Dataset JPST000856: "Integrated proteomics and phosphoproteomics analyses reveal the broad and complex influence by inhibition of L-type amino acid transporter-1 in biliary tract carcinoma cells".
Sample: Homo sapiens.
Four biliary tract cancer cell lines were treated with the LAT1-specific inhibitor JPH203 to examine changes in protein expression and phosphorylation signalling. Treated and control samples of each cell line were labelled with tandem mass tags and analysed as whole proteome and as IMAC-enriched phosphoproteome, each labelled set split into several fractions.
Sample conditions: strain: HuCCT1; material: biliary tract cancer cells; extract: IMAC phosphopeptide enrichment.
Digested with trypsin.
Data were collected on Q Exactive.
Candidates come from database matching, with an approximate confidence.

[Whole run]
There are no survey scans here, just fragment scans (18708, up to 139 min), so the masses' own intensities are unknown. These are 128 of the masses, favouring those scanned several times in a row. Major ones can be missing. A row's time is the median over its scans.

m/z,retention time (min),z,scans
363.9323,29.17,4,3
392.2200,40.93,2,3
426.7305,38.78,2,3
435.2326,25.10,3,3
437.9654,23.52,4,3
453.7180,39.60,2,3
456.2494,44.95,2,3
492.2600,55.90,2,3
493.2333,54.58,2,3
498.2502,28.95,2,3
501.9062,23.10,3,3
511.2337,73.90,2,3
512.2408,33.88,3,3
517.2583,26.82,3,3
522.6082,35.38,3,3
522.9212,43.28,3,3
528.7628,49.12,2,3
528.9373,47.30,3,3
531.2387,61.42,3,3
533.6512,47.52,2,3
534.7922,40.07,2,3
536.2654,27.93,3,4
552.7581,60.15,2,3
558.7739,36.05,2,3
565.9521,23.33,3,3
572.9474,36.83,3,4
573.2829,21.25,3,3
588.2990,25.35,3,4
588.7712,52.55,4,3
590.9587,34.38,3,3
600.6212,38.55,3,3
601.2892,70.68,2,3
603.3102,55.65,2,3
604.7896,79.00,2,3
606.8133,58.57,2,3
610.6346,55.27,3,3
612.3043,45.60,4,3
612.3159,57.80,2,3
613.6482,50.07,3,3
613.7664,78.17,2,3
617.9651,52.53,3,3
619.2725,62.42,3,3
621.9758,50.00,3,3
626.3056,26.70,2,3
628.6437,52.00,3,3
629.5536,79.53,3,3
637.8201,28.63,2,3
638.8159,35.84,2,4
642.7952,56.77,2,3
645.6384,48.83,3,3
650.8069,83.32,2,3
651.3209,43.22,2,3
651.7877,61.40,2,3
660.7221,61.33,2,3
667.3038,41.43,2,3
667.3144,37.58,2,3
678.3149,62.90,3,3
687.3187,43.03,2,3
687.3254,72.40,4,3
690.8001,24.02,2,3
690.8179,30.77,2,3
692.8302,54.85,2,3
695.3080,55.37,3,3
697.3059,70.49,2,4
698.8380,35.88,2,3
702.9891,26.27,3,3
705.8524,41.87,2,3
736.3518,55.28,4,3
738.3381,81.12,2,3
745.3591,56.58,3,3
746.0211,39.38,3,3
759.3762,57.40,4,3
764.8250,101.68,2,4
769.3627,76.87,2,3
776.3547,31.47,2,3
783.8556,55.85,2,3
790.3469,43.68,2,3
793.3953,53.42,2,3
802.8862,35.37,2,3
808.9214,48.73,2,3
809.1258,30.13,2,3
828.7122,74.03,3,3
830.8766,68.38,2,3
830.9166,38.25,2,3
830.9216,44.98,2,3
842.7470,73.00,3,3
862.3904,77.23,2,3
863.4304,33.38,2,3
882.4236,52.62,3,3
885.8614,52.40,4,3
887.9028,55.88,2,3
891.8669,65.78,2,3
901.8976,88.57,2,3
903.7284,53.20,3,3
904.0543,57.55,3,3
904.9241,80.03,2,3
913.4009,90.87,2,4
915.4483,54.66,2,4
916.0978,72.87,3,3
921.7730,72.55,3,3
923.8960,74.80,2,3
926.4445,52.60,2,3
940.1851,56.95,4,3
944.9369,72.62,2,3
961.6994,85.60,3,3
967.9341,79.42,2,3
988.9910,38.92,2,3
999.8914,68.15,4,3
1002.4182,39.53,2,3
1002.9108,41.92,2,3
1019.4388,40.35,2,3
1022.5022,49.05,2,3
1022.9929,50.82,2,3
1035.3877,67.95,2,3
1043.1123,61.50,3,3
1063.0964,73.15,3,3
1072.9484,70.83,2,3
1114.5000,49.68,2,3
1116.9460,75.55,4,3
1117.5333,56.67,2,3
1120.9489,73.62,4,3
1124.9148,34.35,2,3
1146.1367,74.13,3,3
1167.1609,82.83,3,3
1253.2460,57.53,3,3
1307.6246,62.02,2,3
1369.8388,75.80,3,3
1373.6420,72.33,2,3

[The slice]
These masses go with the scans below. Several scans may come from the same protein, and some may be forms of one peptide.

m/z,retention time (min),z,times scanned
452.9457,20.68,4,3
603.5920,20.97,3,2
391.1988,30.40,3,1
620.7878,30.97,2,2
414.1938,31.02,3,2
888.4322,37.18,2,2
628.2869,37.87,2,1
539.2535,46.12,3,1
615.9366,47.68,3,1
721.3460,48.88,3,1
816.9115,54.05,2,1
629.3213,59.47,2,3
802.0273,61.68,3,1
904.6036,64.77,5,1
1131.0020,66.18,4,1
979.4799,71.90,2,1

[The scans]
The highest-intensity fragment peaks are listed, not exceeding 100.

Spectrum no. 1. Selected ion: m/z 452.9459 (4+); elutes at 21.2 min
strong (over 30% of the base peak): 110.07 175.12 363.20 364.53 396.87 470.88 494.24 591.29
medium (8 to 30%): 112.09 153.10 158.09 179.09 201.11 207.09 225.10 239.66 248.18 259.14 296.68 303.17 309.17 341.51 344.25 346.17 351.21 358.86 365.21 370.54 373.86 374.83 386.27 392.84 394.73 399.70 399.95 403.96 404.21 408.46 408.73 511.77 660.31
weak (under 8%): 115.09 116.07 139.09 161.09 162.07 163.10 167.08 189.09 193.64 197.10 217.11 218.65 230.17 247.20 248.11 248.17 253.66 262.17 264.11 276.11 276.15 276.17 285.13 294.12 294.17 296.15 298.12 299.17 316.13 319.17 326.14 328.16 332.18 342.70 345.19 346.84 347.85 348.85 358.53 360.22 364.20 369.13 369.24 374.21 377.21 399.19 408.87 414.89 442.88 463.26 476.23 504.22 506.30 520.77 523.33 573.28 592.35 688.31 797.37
Call: (tmt)-RHS(ph)HSHS(ph)PMSTR
Probability: 95%
Next best: (tmt)-RHSHS(ph)HS(ph)PMSTR (prob. 5%)
Protein: Transformer-2 protein homolog beta (TRA2B, P62995)
Assigned peaks for the first candidate: {"110.07": "imm H", "363.20": "y3", "494.24": "y4", "591.29": "y5", "175.12": "y1", "365.21": "b4-H3PO4 2+", "386.27": "b1", "408.73": "b5-H3PO4 2+", "296.68": "b3-H3PO4 2+", "158.09": "y1-NH3", "112.09": "imm R-NH3", "660.31": "y6-H3PO4", "259.14": "y2-NH3", "346.17": "y3-NH3", "296.15": "y5 2+", "230.17": "whole tag", "797.37": "y7-H3PO4", "523.33": "b2", "399.19": "y7-H3PO4 2+", "592.35": "b3-H3PO4", "506.30": "b2-NH3", "298.12": "PMS-H2O internal", "276.17": "y2", "573.28": "y5-H2O", "253.66": "b2-NH3 2+", "193.64": "b1 2+", "262.17": "b2 2+", "345.19": "y3-H2O", "476.23": "y4-H2O", "316.13": "PMS internal"}

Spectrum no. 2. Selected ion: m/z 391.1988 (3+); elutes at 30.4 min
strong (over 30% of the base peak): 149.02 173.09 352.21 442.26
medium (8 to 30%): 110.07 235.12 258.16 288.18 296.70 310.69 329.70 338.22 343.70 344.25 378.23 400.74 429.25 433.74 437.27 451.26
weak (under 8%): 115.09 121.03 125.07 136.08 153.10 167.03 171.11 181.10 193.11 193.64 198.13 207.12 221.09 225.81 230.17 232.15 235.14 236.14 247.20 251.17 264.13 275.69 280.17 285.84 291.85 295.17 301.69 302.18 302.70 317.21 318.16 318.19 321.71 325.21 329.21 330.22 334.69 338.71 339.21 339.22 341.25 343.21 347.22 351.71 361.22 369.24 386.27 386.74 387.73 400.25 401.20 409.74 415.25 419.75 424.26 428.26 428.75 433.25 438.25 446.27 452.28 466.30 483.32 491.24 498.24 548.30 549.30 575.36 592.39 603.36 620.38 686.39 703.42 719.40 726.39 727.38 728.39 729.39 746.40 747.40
Call: (tmt)-RPHT(ph)PTPG
Probability: 95%
Protein: Transformer-2 protein homolog beta (TRA2B, P62995)
Assigned peaks: {"352.21": "b4-H3PO4 2+", "173.09": "y2", "451.26": "b6-H3PO4 2+", "310.69": "b3 2+", "400.74": "b5-H3PO4 2+", "110.07": "imm H", "302.18": "b3-NH3 2+", "466.30": "b2-NH3", "386.27": "b1", "483.32": "b2", "603.36": "b3-NH3", "230.17": "whole tag", "620.38": "b3", "592.39": "a3", "491.24": "b6-H2O 2+", "301.69": "b3-H2O 2+", "401.20": "b4 2+", "193.64": "b1 2+", "703.42": "b4-H3PO4"}

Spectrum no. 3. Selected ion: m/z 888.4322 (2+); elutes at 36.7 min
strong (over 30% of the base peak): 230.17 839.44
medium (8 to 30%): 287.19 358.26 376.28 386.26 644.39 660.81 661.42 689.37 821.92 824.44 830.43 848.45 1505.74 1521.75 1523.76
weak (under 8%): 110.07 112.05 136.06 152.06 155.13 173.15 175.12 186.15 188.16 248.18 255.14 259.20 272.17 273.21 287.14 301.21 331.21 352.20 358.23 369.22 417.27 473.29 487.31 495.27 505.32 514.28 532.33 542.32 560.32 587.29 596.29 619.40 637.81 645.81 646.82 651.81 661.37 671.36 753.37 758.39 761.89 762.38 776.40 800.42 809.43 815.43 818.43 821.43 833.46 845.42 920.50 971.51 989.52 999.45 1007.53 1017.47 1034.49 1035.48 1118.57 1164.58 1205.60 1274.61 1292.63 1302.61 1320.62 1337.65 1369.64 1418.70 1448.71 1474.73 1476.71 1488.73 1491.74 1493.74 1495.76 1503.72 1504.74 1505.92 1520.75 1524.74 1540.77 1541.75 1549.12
Call: (tmt)-GVSSES(ph)SGDREK(tmt)
Probability: 60%
Next best: (tmt)-GVSSESS(ph)GDREK(tmt) (prob. 40%)
Protein: Splicing factor 3B subunit 2 (SF3B2, Q13435)
Assigned peaks for the first candidate: {"839.44": "parent-H3PO4 2+", "230.17": "whole tag", "661.42": "y3", "358.26": "a2", "287.19": "b1", "386.26": "b2", "689.37": "b5", "644.39": "y3-NH3", "376.28": "y1", "1017.47": "b9-H3PO4", "473.29": "b3", "989.52": "y7-H3PO4", "1292.63": "y10-H3PO4", "833.46": "y5", "560.32": "b4", "661.37": "a5", "651.81": "b11-H3PO4 2+", "646.82": "y10-H3PO4 2+", "259.20": "a1", "505.32": "y2", "1302.61": "b11-H3PO4", "1118.57": "y8-H3PO4", "532.33": "a4", "587.29": "b10-H3PO4 2+", "920.50": "y6", "1205.60": "y9-H3PO4", "758.39": "b6-H3PO4", "845.42": "b7-H3PO4", "487.31": "y2-H2O", "542.32": "b4-H2O", "495.27": "y7-H3PO4 2+", "671.36": "b5-H2O"}

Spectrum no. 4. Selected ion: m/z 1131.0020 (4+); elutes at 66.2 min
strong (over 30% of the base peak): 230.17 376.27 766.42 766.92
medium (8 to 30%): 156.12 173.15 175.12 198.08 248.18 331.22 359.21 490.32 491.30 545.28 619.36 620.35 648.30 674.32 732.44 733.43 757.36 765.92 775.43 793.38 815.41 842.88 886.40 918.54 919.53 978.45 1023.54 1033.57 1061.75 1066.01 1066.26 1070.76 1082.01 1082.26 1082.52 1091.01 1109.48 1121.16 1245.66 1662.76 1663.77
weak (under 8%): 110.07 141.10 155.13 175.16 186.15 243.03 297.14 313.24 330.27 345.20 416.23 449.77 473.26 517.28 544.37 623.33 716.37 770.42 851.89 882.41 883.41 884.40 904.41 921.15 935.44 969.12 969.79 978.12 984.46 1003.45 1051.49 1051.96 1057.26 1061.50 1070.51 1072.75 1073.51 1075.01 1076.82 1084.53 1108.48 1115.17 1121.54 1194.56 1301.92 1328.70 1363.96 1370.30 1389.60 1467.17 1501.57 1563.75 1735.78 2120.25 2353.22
Call: (tmt)-EGEETEGS(ph)EEDDK(tmt)ENDK(tmt)T(ph)EEM(ox)PN(deam)DSVLENK(tmt) at M+1
Probability: 85%
Next best: something unlisted (prob. 15%)
Protein: Nuclear autoantigenic sperm protein (NASP, P49321)
Assigned peaks: {"230.17": "whole tag", "376.27": "y1", "757.36": "b5-H2O", "1245.66": "y9", "545.28": "b3", "359.21": "b1", "619.36": "y3", "732.44": "y4", "918.54": "y6", "490.32": "y2", "331.22": "a1", "674.32": "b4", "886.40": "b6-H2O", "1033.57": "y7", "716.37": "DK(tmt)EN internal", "416.23": "b2", "904.41": "b6", "623.33": "y9 2+"}

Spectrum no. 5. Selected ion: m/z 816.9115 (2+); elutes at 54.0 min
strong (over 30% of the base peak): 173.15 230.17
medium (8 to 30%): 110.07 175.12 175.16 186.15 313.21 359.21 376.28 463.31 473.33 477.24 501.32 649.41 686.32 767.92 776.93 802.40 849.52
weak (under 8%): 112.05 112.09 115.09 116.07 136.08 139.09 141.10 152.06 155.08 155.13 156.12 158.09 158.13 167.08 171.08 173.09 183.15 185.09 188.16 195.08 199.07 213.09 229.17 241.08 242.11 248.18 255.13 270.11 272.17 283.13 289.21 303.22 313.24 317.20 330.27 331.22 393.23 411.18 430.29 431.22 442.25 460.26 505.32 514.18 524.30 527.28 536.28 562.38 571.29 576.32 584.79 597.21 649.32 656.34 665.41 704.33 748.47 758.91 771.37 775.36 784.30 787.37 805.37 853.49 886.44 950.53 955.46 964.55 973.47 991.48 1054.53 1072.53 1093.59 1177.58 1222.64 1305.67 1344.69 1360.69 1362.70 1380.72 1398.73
Call: (tmt)-T(ph)EEDTVSVSK(tmt)
Probability: 99%
Protein: Splicing factor 3B subunit 2 (SF3B2, Q13435)
Assigned peaks: {"230.17": "whole tag", "376.28": "y1", "463.31": "y2", "767.92": "parent-H3PO4 2+", "649.41": "y4", "849.52": "y6", "686.32": "b4-H3PO4", "562.38": "y3", "787.37": "b5-H3PO4", "748.47": "y5", "442.25": "b2-H3PO4", "973.47": "b7-H3PO4", "1222.64": "y9", "886.44": "b6-H3PO4", "1093.59": "y8", "1072.53": "b8-H3PO4", "964.55": "y7", "571.29": "b3-H3PO4", "411.18": "b1", "784.30": "b4"}

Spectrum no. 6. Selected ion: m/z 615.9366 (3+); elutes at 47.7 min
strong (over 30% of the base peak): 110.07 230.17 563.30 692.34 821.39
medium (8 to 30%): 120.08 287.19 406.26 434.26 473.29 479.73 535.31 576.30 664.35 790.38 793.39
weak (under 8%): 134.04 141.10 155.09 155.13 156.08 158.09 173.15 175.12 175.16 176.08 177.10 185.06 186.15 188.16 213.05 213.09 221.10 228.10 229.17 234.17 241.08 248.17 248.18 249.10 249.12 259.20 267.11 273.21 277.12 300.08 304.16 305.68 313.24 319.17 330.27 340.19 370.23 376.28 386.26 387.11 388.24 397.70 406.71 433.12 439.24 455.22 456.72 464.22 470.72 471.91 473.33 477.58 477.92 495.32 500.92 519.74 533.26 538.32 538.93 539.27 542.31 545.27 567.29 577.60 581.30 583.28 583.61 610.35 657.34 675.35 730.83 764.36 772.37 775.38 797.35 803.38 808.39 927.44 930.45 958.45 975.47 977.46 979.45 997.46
Call: (tmt)-GFEEEHK(tmt)DS(ph)DD
Probability: 99%
Protein: Splicing factor 3B subunit 2 (SF3B2, Q13435)
Assigned peaks: {"110.07": "imm H", "230.17": "whole tag", "692.34": "b4", "563.30": "b3", "821.39": "b5", "793.39": "a5", "434.26": "b2", "664.35": "a4", "535.31": "a3", "790.38": "y5-H3PO4", "120.08": "imm F", "287.19": "b1", "406.26": "a2", "473.29": "K(tmt)D internal", "479.73": "b6 2+", "249.10": "EH-H2O internal", "464.22": "y6-H3PO4 2+", "267.11": "EH internal", "927.44": "y6-H3PO4", "433.12": "y4-H3PO4", "958.45": "b6", "277.12": "FE internal", "803.38": "b5-H2O", "583.61": "parent-H3PO4 3+ M+1", "495.32": "HK(tmt) internal", "930.45": "a6", "610.35": "HK(tmt)D internal", "134.04": "y1", "583.28": "parent-H3PO4 3+", "259.20": "a1", "470.72": "b6-H2O 2+", "249.12": "FE-CO internal"}

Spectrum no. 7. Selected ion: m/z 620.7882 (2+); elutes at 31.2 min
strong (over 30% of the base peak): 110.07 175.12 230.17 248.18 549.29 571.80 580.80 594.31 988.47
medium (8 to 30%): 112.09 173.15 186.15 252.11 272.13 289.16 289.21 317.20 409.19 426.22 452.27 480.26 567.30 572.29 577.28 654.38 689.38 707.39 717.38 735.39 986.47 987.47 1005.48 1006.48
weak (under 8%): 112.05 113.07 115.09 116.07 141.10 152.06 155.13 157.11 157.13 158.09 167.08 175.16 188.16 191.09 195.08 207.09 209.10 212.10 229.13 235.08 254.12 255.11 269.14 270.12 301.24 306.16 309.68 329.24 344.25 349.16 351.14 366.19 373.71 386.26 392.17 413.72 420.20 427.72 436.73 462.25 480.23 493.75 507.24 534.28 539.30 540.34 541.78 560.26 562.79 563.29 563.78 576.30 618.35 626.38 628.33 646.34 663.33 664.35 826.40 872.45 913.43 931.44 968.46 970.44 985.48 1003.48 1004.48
Call: (tmt)-SYS(ph)PAHNR
Probability: 99%
Protein: Thyroid hormone receptor-associated protein 3 (THRAP3, Q9Y2W1)
Assigned peaks: {"110.07": "imm H", "571.80": "parent-H3PO4 2+", "230.17": "whole tag", "549.29": "b3-H3PO4", "594.31": "y5", "175.12": "y1", "317.20": "b1", "717.38": "b5-H3PO4", "409.19": "y3-NH3", "452.27": "a2", "112.09": "imm R-NH3", "480.26": "b2", "289.21": "a1", "272.13": "y2-NH3", "252.11": "HN internal", "577.28": "y5-NH3", "426.22": "y3", "289.16": "y2", "158.09": "y1-NH3", "209.10": "AH internal", "306.16": "PAH internal", "646.34": "b4-H3PO4", "826.40": "y7-H3PO4", "663.33": "y6-H3PO4", "427.72": "b6-H3PO4 2+", "462.25": "b2-H2O", "157.11": "y1-H2O", "420.20": "PAHN internal", "480.23": "y4-NH3"}

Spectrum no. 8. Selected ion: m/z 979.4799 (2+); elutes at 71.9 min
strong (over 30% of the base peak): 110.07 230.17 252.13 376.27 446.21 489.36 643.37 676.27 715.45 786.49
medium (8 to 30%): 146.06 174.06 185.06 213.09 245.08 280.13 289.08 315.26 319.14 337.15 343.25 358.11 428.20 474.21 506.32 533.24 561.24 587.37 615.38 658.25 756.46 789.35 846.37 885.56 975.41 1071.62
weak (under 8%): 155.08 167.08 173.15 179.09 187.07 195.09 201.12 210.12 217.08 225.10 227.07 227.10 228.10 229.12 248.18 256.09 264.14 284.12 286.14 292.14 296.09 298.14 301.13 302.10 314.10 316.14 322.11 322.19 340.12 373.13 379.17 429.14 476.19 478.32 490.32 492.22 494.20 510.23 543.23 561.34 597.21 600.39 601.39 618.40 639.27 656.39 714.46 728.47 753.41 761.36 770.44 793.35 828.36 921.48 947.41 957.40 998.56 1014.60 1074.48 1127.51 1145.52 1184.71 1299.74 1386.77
Call: (ac)-ASPGHS(ph)DLGEVAPEIK(tmt)
Probability: 70%
Next best: (ac)-AS(ph)PGHSDLGEVAPEIK(tmt) (prob. 30%)
Protein: Isoform 2 of Up-regulator of cell proliferation (URGCP, Q8TCY9-2)
Assigned peaks for the first candidate: {"715.45": "y4", "230.17": "whole tag", "376.27": "y1", "110.07": "imm H", "786.49": "y5", "676.27": "b7-H3PO4", "489.36": "y2", "474.21": "b5-H2O", "280.13": "b3-H2O", "975.41": "b10-H3PO4", "337.15": "b4-H2O", "561.24": "b6-H3PO4", "1071.62": "y8", "885.56": "y6", "789.35": "b8-H3PO4", "846.37": "b9-H3PO4", "227.10": "PE internal", "1074.48": "b11-H3PO4", "1184.71": "y9", "618.40": "y3", "292.14": "PGH internal", "201.12": "DL-CO internal", "492.22": "b5", "187.07": "GE internal", "1014.60": "y7", "298.14": "b3", "286.14": "DLG internal", "753.41": "y12-H3PO4 2+", "195.09": "GH internal", "155.08": "PG internal", "1145.52": "b12-H3PO4", "600.39": "y3-H2O", "1299.74": "y10", "379.17": "SPGH internal", "229.12": "DL internal"}

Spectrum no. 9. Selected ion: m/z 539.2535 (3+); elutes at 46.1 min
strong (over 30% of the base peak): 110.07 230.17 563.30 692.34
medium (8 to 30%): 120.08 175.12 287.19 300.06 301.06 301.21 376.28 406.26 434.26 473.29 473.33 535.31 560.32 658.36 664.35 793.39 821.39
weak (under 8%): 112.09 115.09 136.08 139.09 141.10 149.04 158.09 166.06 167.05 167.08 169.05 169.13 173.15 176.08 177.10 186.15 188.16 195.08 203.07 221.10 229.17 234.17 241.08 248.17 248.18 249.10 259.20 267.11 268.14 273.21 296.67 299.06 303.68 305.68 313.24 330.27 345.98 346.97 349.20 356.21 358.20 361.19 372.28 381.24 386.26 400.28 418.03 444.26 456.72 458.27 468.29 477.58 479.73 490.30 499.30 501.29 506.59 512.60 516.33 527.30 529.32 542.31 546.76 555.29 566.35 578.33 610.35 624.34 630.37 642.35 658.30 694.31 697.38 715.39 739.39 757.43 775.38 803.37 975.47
Relative to scan 6, the neutral mass is about 230.05 Da lighter. Shared peaks include that scan's b1, b2, b3, b4, b5 and b6 2+.
Call: (tmt)-GFEEEHK(tmt)DS(ph)
Probability: 99%
Protein: Splicing factor 3B subunit 2 (SF3B2, Q13435)
Assigned peaks: {"110.07": "imm H", "230.17": "whole tag", "563.30": "b3", "692.34": "b4", "821.39": "b5", "434.26": "b2", "793.39": "a5", "664.35": "a4", "473.29": "K(tmt)D internal", "535.31": "a3", "658.36": "b7 2+", "120.08": "imm F", "406.26": "a2", "287.19": "b1", "560.32": "y3-H3PO4", "349.20": "y4-H3PO4 2+", "249.10": "EH-H2O internal", "479.73": "b6 2+", "610.35": "HK(tmt)D internal", "803.37": "b5-H2O", "506.59": "parent-H3PO4 3+", "697.38": "y4-H3PO4", "203.07": "y2-H3PO4", "658.30": "y3", "259.20": "a1", "267.11": "EH internal", "739.39": "EHK(tmt)D internal"}

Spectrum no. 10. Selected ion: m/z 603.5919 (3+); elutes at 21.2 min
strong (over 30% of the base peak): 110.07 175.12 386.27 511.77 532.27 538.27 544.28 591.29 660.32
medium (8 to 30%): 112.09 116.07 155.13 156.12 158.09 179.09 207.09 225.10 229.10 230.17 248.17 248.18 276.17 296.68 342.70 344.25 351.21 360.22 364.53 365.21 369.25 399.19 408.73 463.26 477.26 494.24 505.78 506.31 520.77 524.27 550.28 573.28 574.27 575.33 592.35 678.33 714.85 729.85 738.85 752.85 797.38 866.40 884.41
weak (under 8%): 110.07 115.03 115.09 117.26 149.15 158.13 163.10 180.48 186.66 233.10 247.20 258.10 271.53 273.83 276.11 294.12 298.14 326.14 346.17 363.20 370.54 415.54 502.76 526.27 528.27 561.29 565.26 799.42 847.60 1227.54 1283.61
The same neutral mass as scan 1, at another charge and at about the same time. Recurring here: scan 1's b1, y1, y2, y3, y4 and y5.
Call: (tmt)-RHS(ph)HSHS(ph)PMSTR
Probability: 99%
Protein: Transformer-2 protein homolog beta (TRA2B, P62995)
Assigned peaks: {"591.29": "y5", "110.07": "imm H", "660.32": "y6-H3PO4", "175.12": "y1", "386.27": "b1", "797.38": "y7-H3PO4", "158.09": "y1-NH3", "112.09": "imm R-NH3", "884.41": "y8-H3PO4", "399.19": "y7-H3PO4 2+", "230.17": "whole tag", "365.21": "b4-H3PO4 2+", "408.73": "b5-H3PO4 2+", "296.68": "b3-H3PO4 2+", "573.28": "y5-H2O", "574.27": "y5-NH3", "276.17": "y2", "506.31": "b2-NH3", "592.35": "b3-H3PO4", "477.26": "b6-H3PO4 2+", "494.24": "y4", "363.20": "y3", "346.17": "y3-NH3"}

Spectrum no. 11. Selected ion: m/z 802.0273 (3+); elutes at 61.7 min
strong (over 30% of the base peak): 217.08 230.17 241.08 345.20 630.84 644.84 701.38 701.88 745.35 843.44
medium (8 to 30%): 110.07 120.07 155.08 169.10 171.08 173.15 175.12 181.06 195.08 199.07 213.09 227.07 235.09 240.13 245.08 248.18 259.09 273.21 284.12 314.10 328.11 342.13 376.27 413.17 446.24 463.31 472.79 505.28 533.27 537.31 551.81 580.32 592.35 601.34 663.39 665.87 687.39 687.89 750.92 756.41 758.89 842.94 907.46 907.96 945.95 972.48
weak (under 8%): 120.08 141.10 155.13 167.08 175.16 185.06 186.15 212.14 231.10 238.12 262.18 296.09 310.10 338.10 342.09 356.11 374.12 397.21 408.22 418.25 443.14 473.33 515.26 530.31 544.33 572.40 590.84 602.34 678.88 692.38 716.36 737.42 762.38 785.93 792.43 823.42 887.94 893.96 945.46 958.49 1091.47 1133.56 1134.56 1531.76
Call: (tmt)-DTSPDK(tmt)GELVS(ph)DEEEDT
Probability: 99%
Protein: TBC1 domain family member 2B (TBC1D2B, Q9UPU7)
Assigned peaks: {"644.84": "b8 2+", "230.17": "whole tag", "217.08": "y2-H2O", "843.44": "b12-H3PO4 2+ M+1", "745.35": "b5", "701.88": "b9 2+ M+1", "701.38": "b9 2+", "345.20": "b1", "842.94": "b12-H3PO4 2+", "533.27": "b3", "120.07": "y1", "907.96": "b13-H3PO4 2+ M+1", "580.32": "b7 2+", "551.81": "b6 2+", "235.09": "y2", "446.24": "b2", "750.92": "b10 2+", "907.46": "b13-H3PO4 2+", "505.28": "a3", "756.41": "PDK(tmt)GE internal", "418.25": "a2", "356.11": "DEE-H2O internal", "544.33": "K(tmt)GE internal", "515.26": "b3-H2O", "530.31": "DK(tmt)G internal", "374.12": "DEE internal", "692.38": "b9-H2O 2+"}

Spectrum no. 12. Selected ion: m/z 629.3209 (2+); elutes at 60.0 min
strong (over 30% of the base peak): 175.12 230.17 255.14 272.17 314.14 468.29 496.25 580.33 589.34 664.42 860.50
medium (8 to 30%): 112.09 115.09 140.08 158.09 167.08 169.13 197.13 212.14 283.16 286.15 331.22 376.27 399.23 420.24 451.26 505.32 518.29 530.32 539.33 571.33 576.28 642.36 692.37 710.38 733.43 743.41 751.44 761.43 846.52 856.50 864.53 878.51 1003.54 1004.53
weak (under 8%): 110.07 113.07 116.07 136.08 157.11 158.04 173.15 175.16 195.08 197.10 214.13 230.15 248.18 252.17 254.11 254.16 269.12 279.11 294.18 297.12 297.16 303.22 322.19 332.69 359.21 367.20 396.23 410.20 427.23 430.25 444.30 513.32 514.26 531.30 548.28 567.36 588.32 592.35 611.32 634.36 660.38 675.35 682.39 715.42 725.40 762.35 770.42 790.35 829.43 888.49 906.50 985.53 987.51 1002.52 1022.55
Call: (tmt)-TIS(ph)ETIER
Probability: 65%
Next best: (tmt)-TISET(ph)IER (prob. 35%)
Protein: Threonine--tRNA ligase 1, cytoplasmic (TARS1, P26639)
Assigned peaks for the first candidate: {"580.33": "parent-H3PO4 2+", "175.12": "y1", "230.17": "whole tag", "112.09": "imm R-NH3", "743.41": "b5-H3PO4", "331.22": "b1", "158.09": "y1-NH3", "399.23": "y3-H2O", "642.36": "b4-H3PO4", "286.15": "y2-H2O", "518.29": "y4", "856.50": "b6-H3PO4", "513.32": "b3-H3PO4", "829.43": "y7-H3PO4", "444.30": "b2", "985.53": "b7-H3PO4", "157.11": "y1-H2O", "303.22": "a1"}

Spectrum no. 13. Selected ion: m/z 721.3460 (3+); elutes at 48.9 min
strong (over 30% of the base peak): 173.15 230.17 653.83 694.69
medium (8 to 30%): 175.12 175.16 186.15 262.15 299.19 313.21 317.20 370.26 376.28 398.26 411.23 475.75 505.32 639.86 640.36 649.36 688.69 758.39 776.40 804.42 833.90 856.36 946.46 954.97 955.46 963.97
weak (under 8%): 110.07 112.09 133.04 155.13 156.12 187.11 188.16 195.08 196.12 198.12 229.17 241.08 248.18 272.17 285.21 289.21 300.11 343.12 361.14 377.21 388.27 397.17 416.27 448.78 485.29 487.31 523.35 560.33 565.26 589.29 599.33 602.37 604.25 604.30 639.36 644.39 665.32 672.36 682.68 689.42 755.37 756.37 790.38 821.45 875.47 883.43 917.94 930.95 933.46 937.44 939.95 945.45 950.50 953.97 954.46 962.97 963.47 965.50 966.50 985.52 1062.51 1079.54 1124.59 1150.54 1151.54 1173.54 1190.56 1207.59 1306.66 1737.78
Call: (tmt)-S(ph)VSGTDVQEEC(cam)REK(tmt)
Probability: 90%
Next best: (tmt)-SVS(ph)GTDVQEEC(cam)REK(tmt) (prob. 10%)
Protein: Nuclear autoantigenic sperm protein (NASP, P49321)
Assigned peaks for the first candidate: {"230.17": "whole tag", "653.83": "y8 2+", "758.39": "b6-H3PO4", "376.28": "y1", "688.69": "parent-H3PO4 3+", "505.32": "y2", "411.23": "y4 2+", "833.90": "y12 2+", "804.42": "y4-NH3", "398.26": "b2-H3PO4", "475.75": "y5 2+", "856.36": "b6", "487.31": "y2-H2O", "397.17": "b1", "644.39": "y3-NH3", "1207.59": "y7", "933.46": "y5-NH3", "589.29": "y13 3+", "883.43": "y13 2+", "1062.51": "y6-NH3", "1079.54": "y6", "950.50": "y5", "821.45": "y4", "790.38": "y11 2+", "985.52": "b8-H3PO4", "604.30": "y7 2+", "1190.56": "y7-NH3", "565.26": "b3-H2O", "1306.66": "y8", "112.09": "imm R-NH3", "485.29": "b3-H3PO4", "361.14": "SGTD internal", "133.04": "imm C(cam)"}

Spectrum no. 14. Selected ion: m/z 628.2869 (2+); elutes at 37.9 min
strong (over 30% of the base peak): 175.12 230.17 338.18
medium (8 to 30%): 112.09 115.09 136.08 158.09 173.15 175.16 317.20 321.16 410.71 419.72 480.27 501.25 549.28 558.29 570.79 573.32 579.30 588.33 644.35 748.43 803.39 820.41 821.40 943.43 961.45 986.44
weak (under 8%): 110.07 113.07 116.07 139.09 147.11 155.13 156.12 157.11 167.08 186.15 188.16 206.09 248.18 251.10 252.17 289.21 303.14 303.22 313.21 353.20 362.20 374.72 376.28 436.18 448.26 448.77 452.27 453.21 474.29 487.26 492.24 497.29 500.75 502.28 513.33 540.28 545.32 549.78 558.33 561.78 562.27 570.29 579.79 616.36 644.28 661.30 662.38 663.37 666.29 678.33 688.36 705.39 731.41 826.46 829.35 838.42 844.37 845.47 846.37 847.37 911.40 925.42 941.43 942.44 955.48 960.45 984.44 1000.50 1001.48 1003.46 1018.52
Call: (tmt)-SYS(ph)RDYR
Probability: 98%
Protein: Transformer-2 protein homolog beta (TRA2B, P62995)
Assigned peaks: {"338.18": "y2", "230.17": "whole tag", "175.12": "y1", "549.28": "b3-H3PO4", "136.08": "imm Y", "820.41": "b5-H3PO4", "579.30": "parent-H3PO4 2+", "317.20": "b1", "321.16": "y2-NH3", "158.09": "y1-NH3", "480.27": "b2", "112.09": "imm R-NH3", "410.71": "b5-H3PO4 2+", "453.21": "y3", "452.27": "a2", "289.21": "a1", "705.39": "b4-H3PO4", "157.11": "y1-H2O", "436.18": "y3-NH3", "492.24": "b6-H3PO4 2+", "678.33": "y5-H3PO4", "353.20": "b4-H3PO4 2+"}

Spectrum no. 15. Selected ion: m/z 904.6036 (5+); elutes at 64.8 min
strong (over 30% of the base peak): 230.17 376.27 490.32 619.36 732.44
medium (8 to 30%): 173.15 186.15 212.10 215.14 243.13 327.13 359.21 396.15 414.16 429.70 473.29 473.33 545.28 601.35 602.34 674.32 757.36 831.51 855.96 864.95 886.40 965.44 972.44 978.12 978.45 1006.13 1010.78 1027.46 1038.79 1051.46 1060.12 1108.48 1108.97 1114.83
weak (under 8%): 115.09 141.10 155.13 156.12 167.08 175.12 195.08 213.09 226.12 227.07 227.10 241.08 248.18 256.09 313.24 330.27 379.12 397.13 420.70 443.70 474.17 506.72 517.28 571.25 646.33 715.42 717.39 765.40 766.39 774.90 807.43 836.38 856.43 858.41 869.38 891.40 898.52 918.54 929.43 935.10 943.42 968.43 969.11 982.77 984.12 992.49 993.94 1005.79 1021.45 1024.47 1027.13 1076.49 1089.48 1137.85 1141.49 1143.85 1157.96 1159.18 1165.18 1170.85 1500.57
Call: (tmt)-EGEET(ph)EGS(ph)EEDDK(tmt)ENDK(tmt)TEEM(ox)PNDSVLENK(tmt)
Probability: 65%
Next best: (tmt)-EGEET(ph)EGSEEDDK(tmt)ENDK(tmt)T(ph)EEM(ox)PNDSVLENK(tmt) (prob. 20%); something unlisted (prob. 15%)
Protein: Nuclear autoantigenic sperm protein (NASP, P49321)
Assigned peaks for the first candidate: {"619.36": "y3", "490.32": "y2", "230.17": "whole tag", "732.44": "y4", "376.27": "y1", "757.36": "b5-H3PO4", "327.13": "PND internal", "601.35": "y3-H2O", "212.10": "PN internal", "545.28": "b3", "674.32": "b4", "473.29": "y2-NH3", "215.14": "LE-CO internal", "359.21": "b1", "886.40": "b6-H3PO4", "831.51": "y5", "602.34": "y3-NH3", "243.13": "LE internal", "414.16": "PNDS internal", "715.42": "y4-NH3", "918.54": "y6", "943.42": "b7-H3PO4", "646.33": "a4", "474.17": "M(ox)PND internal"}

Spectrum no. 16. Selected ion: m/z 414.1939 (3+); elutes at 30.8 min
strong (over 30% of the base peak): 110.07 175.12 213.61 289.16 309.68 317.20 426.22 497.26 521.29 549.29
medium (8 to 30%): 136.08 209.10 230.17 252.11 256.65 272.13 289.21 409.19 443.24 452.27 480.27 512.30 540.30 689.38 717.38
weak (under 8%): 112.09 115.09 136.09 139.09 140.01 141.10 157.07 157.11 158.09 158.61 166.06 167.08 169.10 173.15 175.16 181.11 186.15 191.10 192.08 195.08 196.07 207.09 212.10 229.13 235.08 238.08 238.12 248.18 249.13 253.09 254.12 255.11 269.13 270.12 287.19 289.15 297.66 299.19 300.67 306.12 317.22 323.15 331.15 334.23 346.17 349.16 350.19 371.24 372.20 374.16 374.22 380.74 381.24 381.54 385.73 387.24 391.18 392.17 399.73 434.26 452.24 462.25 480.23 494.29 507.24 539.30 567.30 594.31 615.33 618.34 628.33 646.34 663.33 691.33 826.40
Same neutral mass as scan 7, in a different charge state and at about the same time. Shared peaks include that scan's b1, b2, y1, y2, y3 and y5.
Call: (tmt)-SYS(ph)PAHNR
Probability: 99%
Protein: Thyroid hormone receptor-associated protein 3 (THRAP3, Q9Y2W1)
Assigned peaks: {"110.07": "imm H", "426.22": "y3", "549.29": "b3-H3PO4", "497.26": "y4", "175.12": "y1", "317.20": "b1", "289.16": "y2", "213.61": "y3 2+", "230.17": "whole tag", "136.08": "imm Y", "272.13": "y2-NH3", "209.10": "AH internal", "480.27": "b2", "452.27": "a2", "289.21": "a1", "409.19": "y3-NH3", "252.11": "HN internal", "717.38": "b5-H3PO4", "112.09": "imm R-NH3", "594.31": "y5", "158.09": "y1-NH3", "480.23": "y4-NH3", "646.34": "b4-H3PO4", "323.15": "AHN internal", "141.10": "PA-CO internal", "381.54": "parent-H3PO4 3+", "826.40": "y7-H3PO4", "181.11": "AH-CO internal", "462.25": "b2-H2O", "289.15": "y5-NH3 2+", "169.10": "PA internal", "663.33": "y6-H3PO4", "297.66": "y5 2+", "157.11": "y1-H2O", "249.13": "y4 2+"}

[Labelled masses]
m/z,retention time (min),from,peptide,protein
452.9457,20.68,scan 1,(tmt)-RHS(ph)HSHS(ph)PMSTR (site uncertain),TRA2B
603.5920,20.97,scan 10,(tmt)-RHS(ph)HSHS(ph)PMSTR,TRA2B
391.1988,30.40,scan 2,(tmt)-RPHT(ph)PTPG,TRA2B
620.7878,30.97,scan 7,(tmt)-SYS(ph)PAHNR,THRAP3
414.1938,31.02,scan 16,(tmt)-SYS(ph)PAHNR,THRAP3
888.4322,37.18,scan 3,(tmt)-GVSSES(ph)SGDREK(tmt) (site uncertain),SF3B2
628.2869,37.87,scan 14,(tmt)-SYS(ph)RDYR,TRA2B
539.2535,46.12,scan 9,(tmt)-GFEEEHK(tmt)DS(ph),SF3B2
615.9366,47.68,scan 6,(tmt)-GFEEEHK(tmt)DS(ph)DD,SF3B2
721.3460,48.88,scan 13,(tmt)-S(ph)VSGTDVQEEC(cam)REK(tmt) (site uncertain),NASP
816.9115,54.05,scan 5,(tmt)-T(ph)EEDTVSVSK(tmt),SF3B2
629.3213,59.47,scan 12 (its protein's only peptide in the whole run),(tmt)-TIS(ph)ETIER (site uncertain),TARS1 (rests on one peptide)
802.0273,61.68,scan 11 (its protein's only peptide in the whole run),(tmt)-DTSPDK(tmt)GELVS(ph)DEEEDT,TBC1D2B (rests on one peptide)
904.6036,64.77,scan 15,(tmt)-EGEET(ph)EGS(ph)EEDDK(tmt)ENDK(tmt)TEEM(ox)PNDSVLENK(tmt) (site uncertain),NASP
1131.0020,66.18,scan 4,(tmt)-EGEETEGS(ph)EEDDK(tmt)ENDK(tmt)T(ph)EEM(ox)PN(deam)DSVLENK(tmt) at M+1,NASP
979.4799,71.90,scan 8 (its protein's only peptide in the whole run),(ac)-ASPGHS(ph)DLGEVAPEIK(tmt) (site uncertain),URGCP (rests on one peptide)

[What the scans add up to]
- Scans 1, 2, 10 and 14: 3 peptides of Transformer-2 protein homolog beta (TRA2B, P62995). These scans cover residues 85-91, 93-104 and 198-205 of its 288 residues.
- Scans 3, 5, 6 and 9: 4 peptides of Splicing factor 3B subunit 2 (SF3B2, Q13435). These scans cover residues 311-320, 341-352 and 423-433 of its 895 residues.
- Scans 4, 13 and 15: 2 peptides of Nuclear autoantigenic sperm protein (NASP, P49321). These scans cover residues 244-257 and 473-502 of its 788 residues.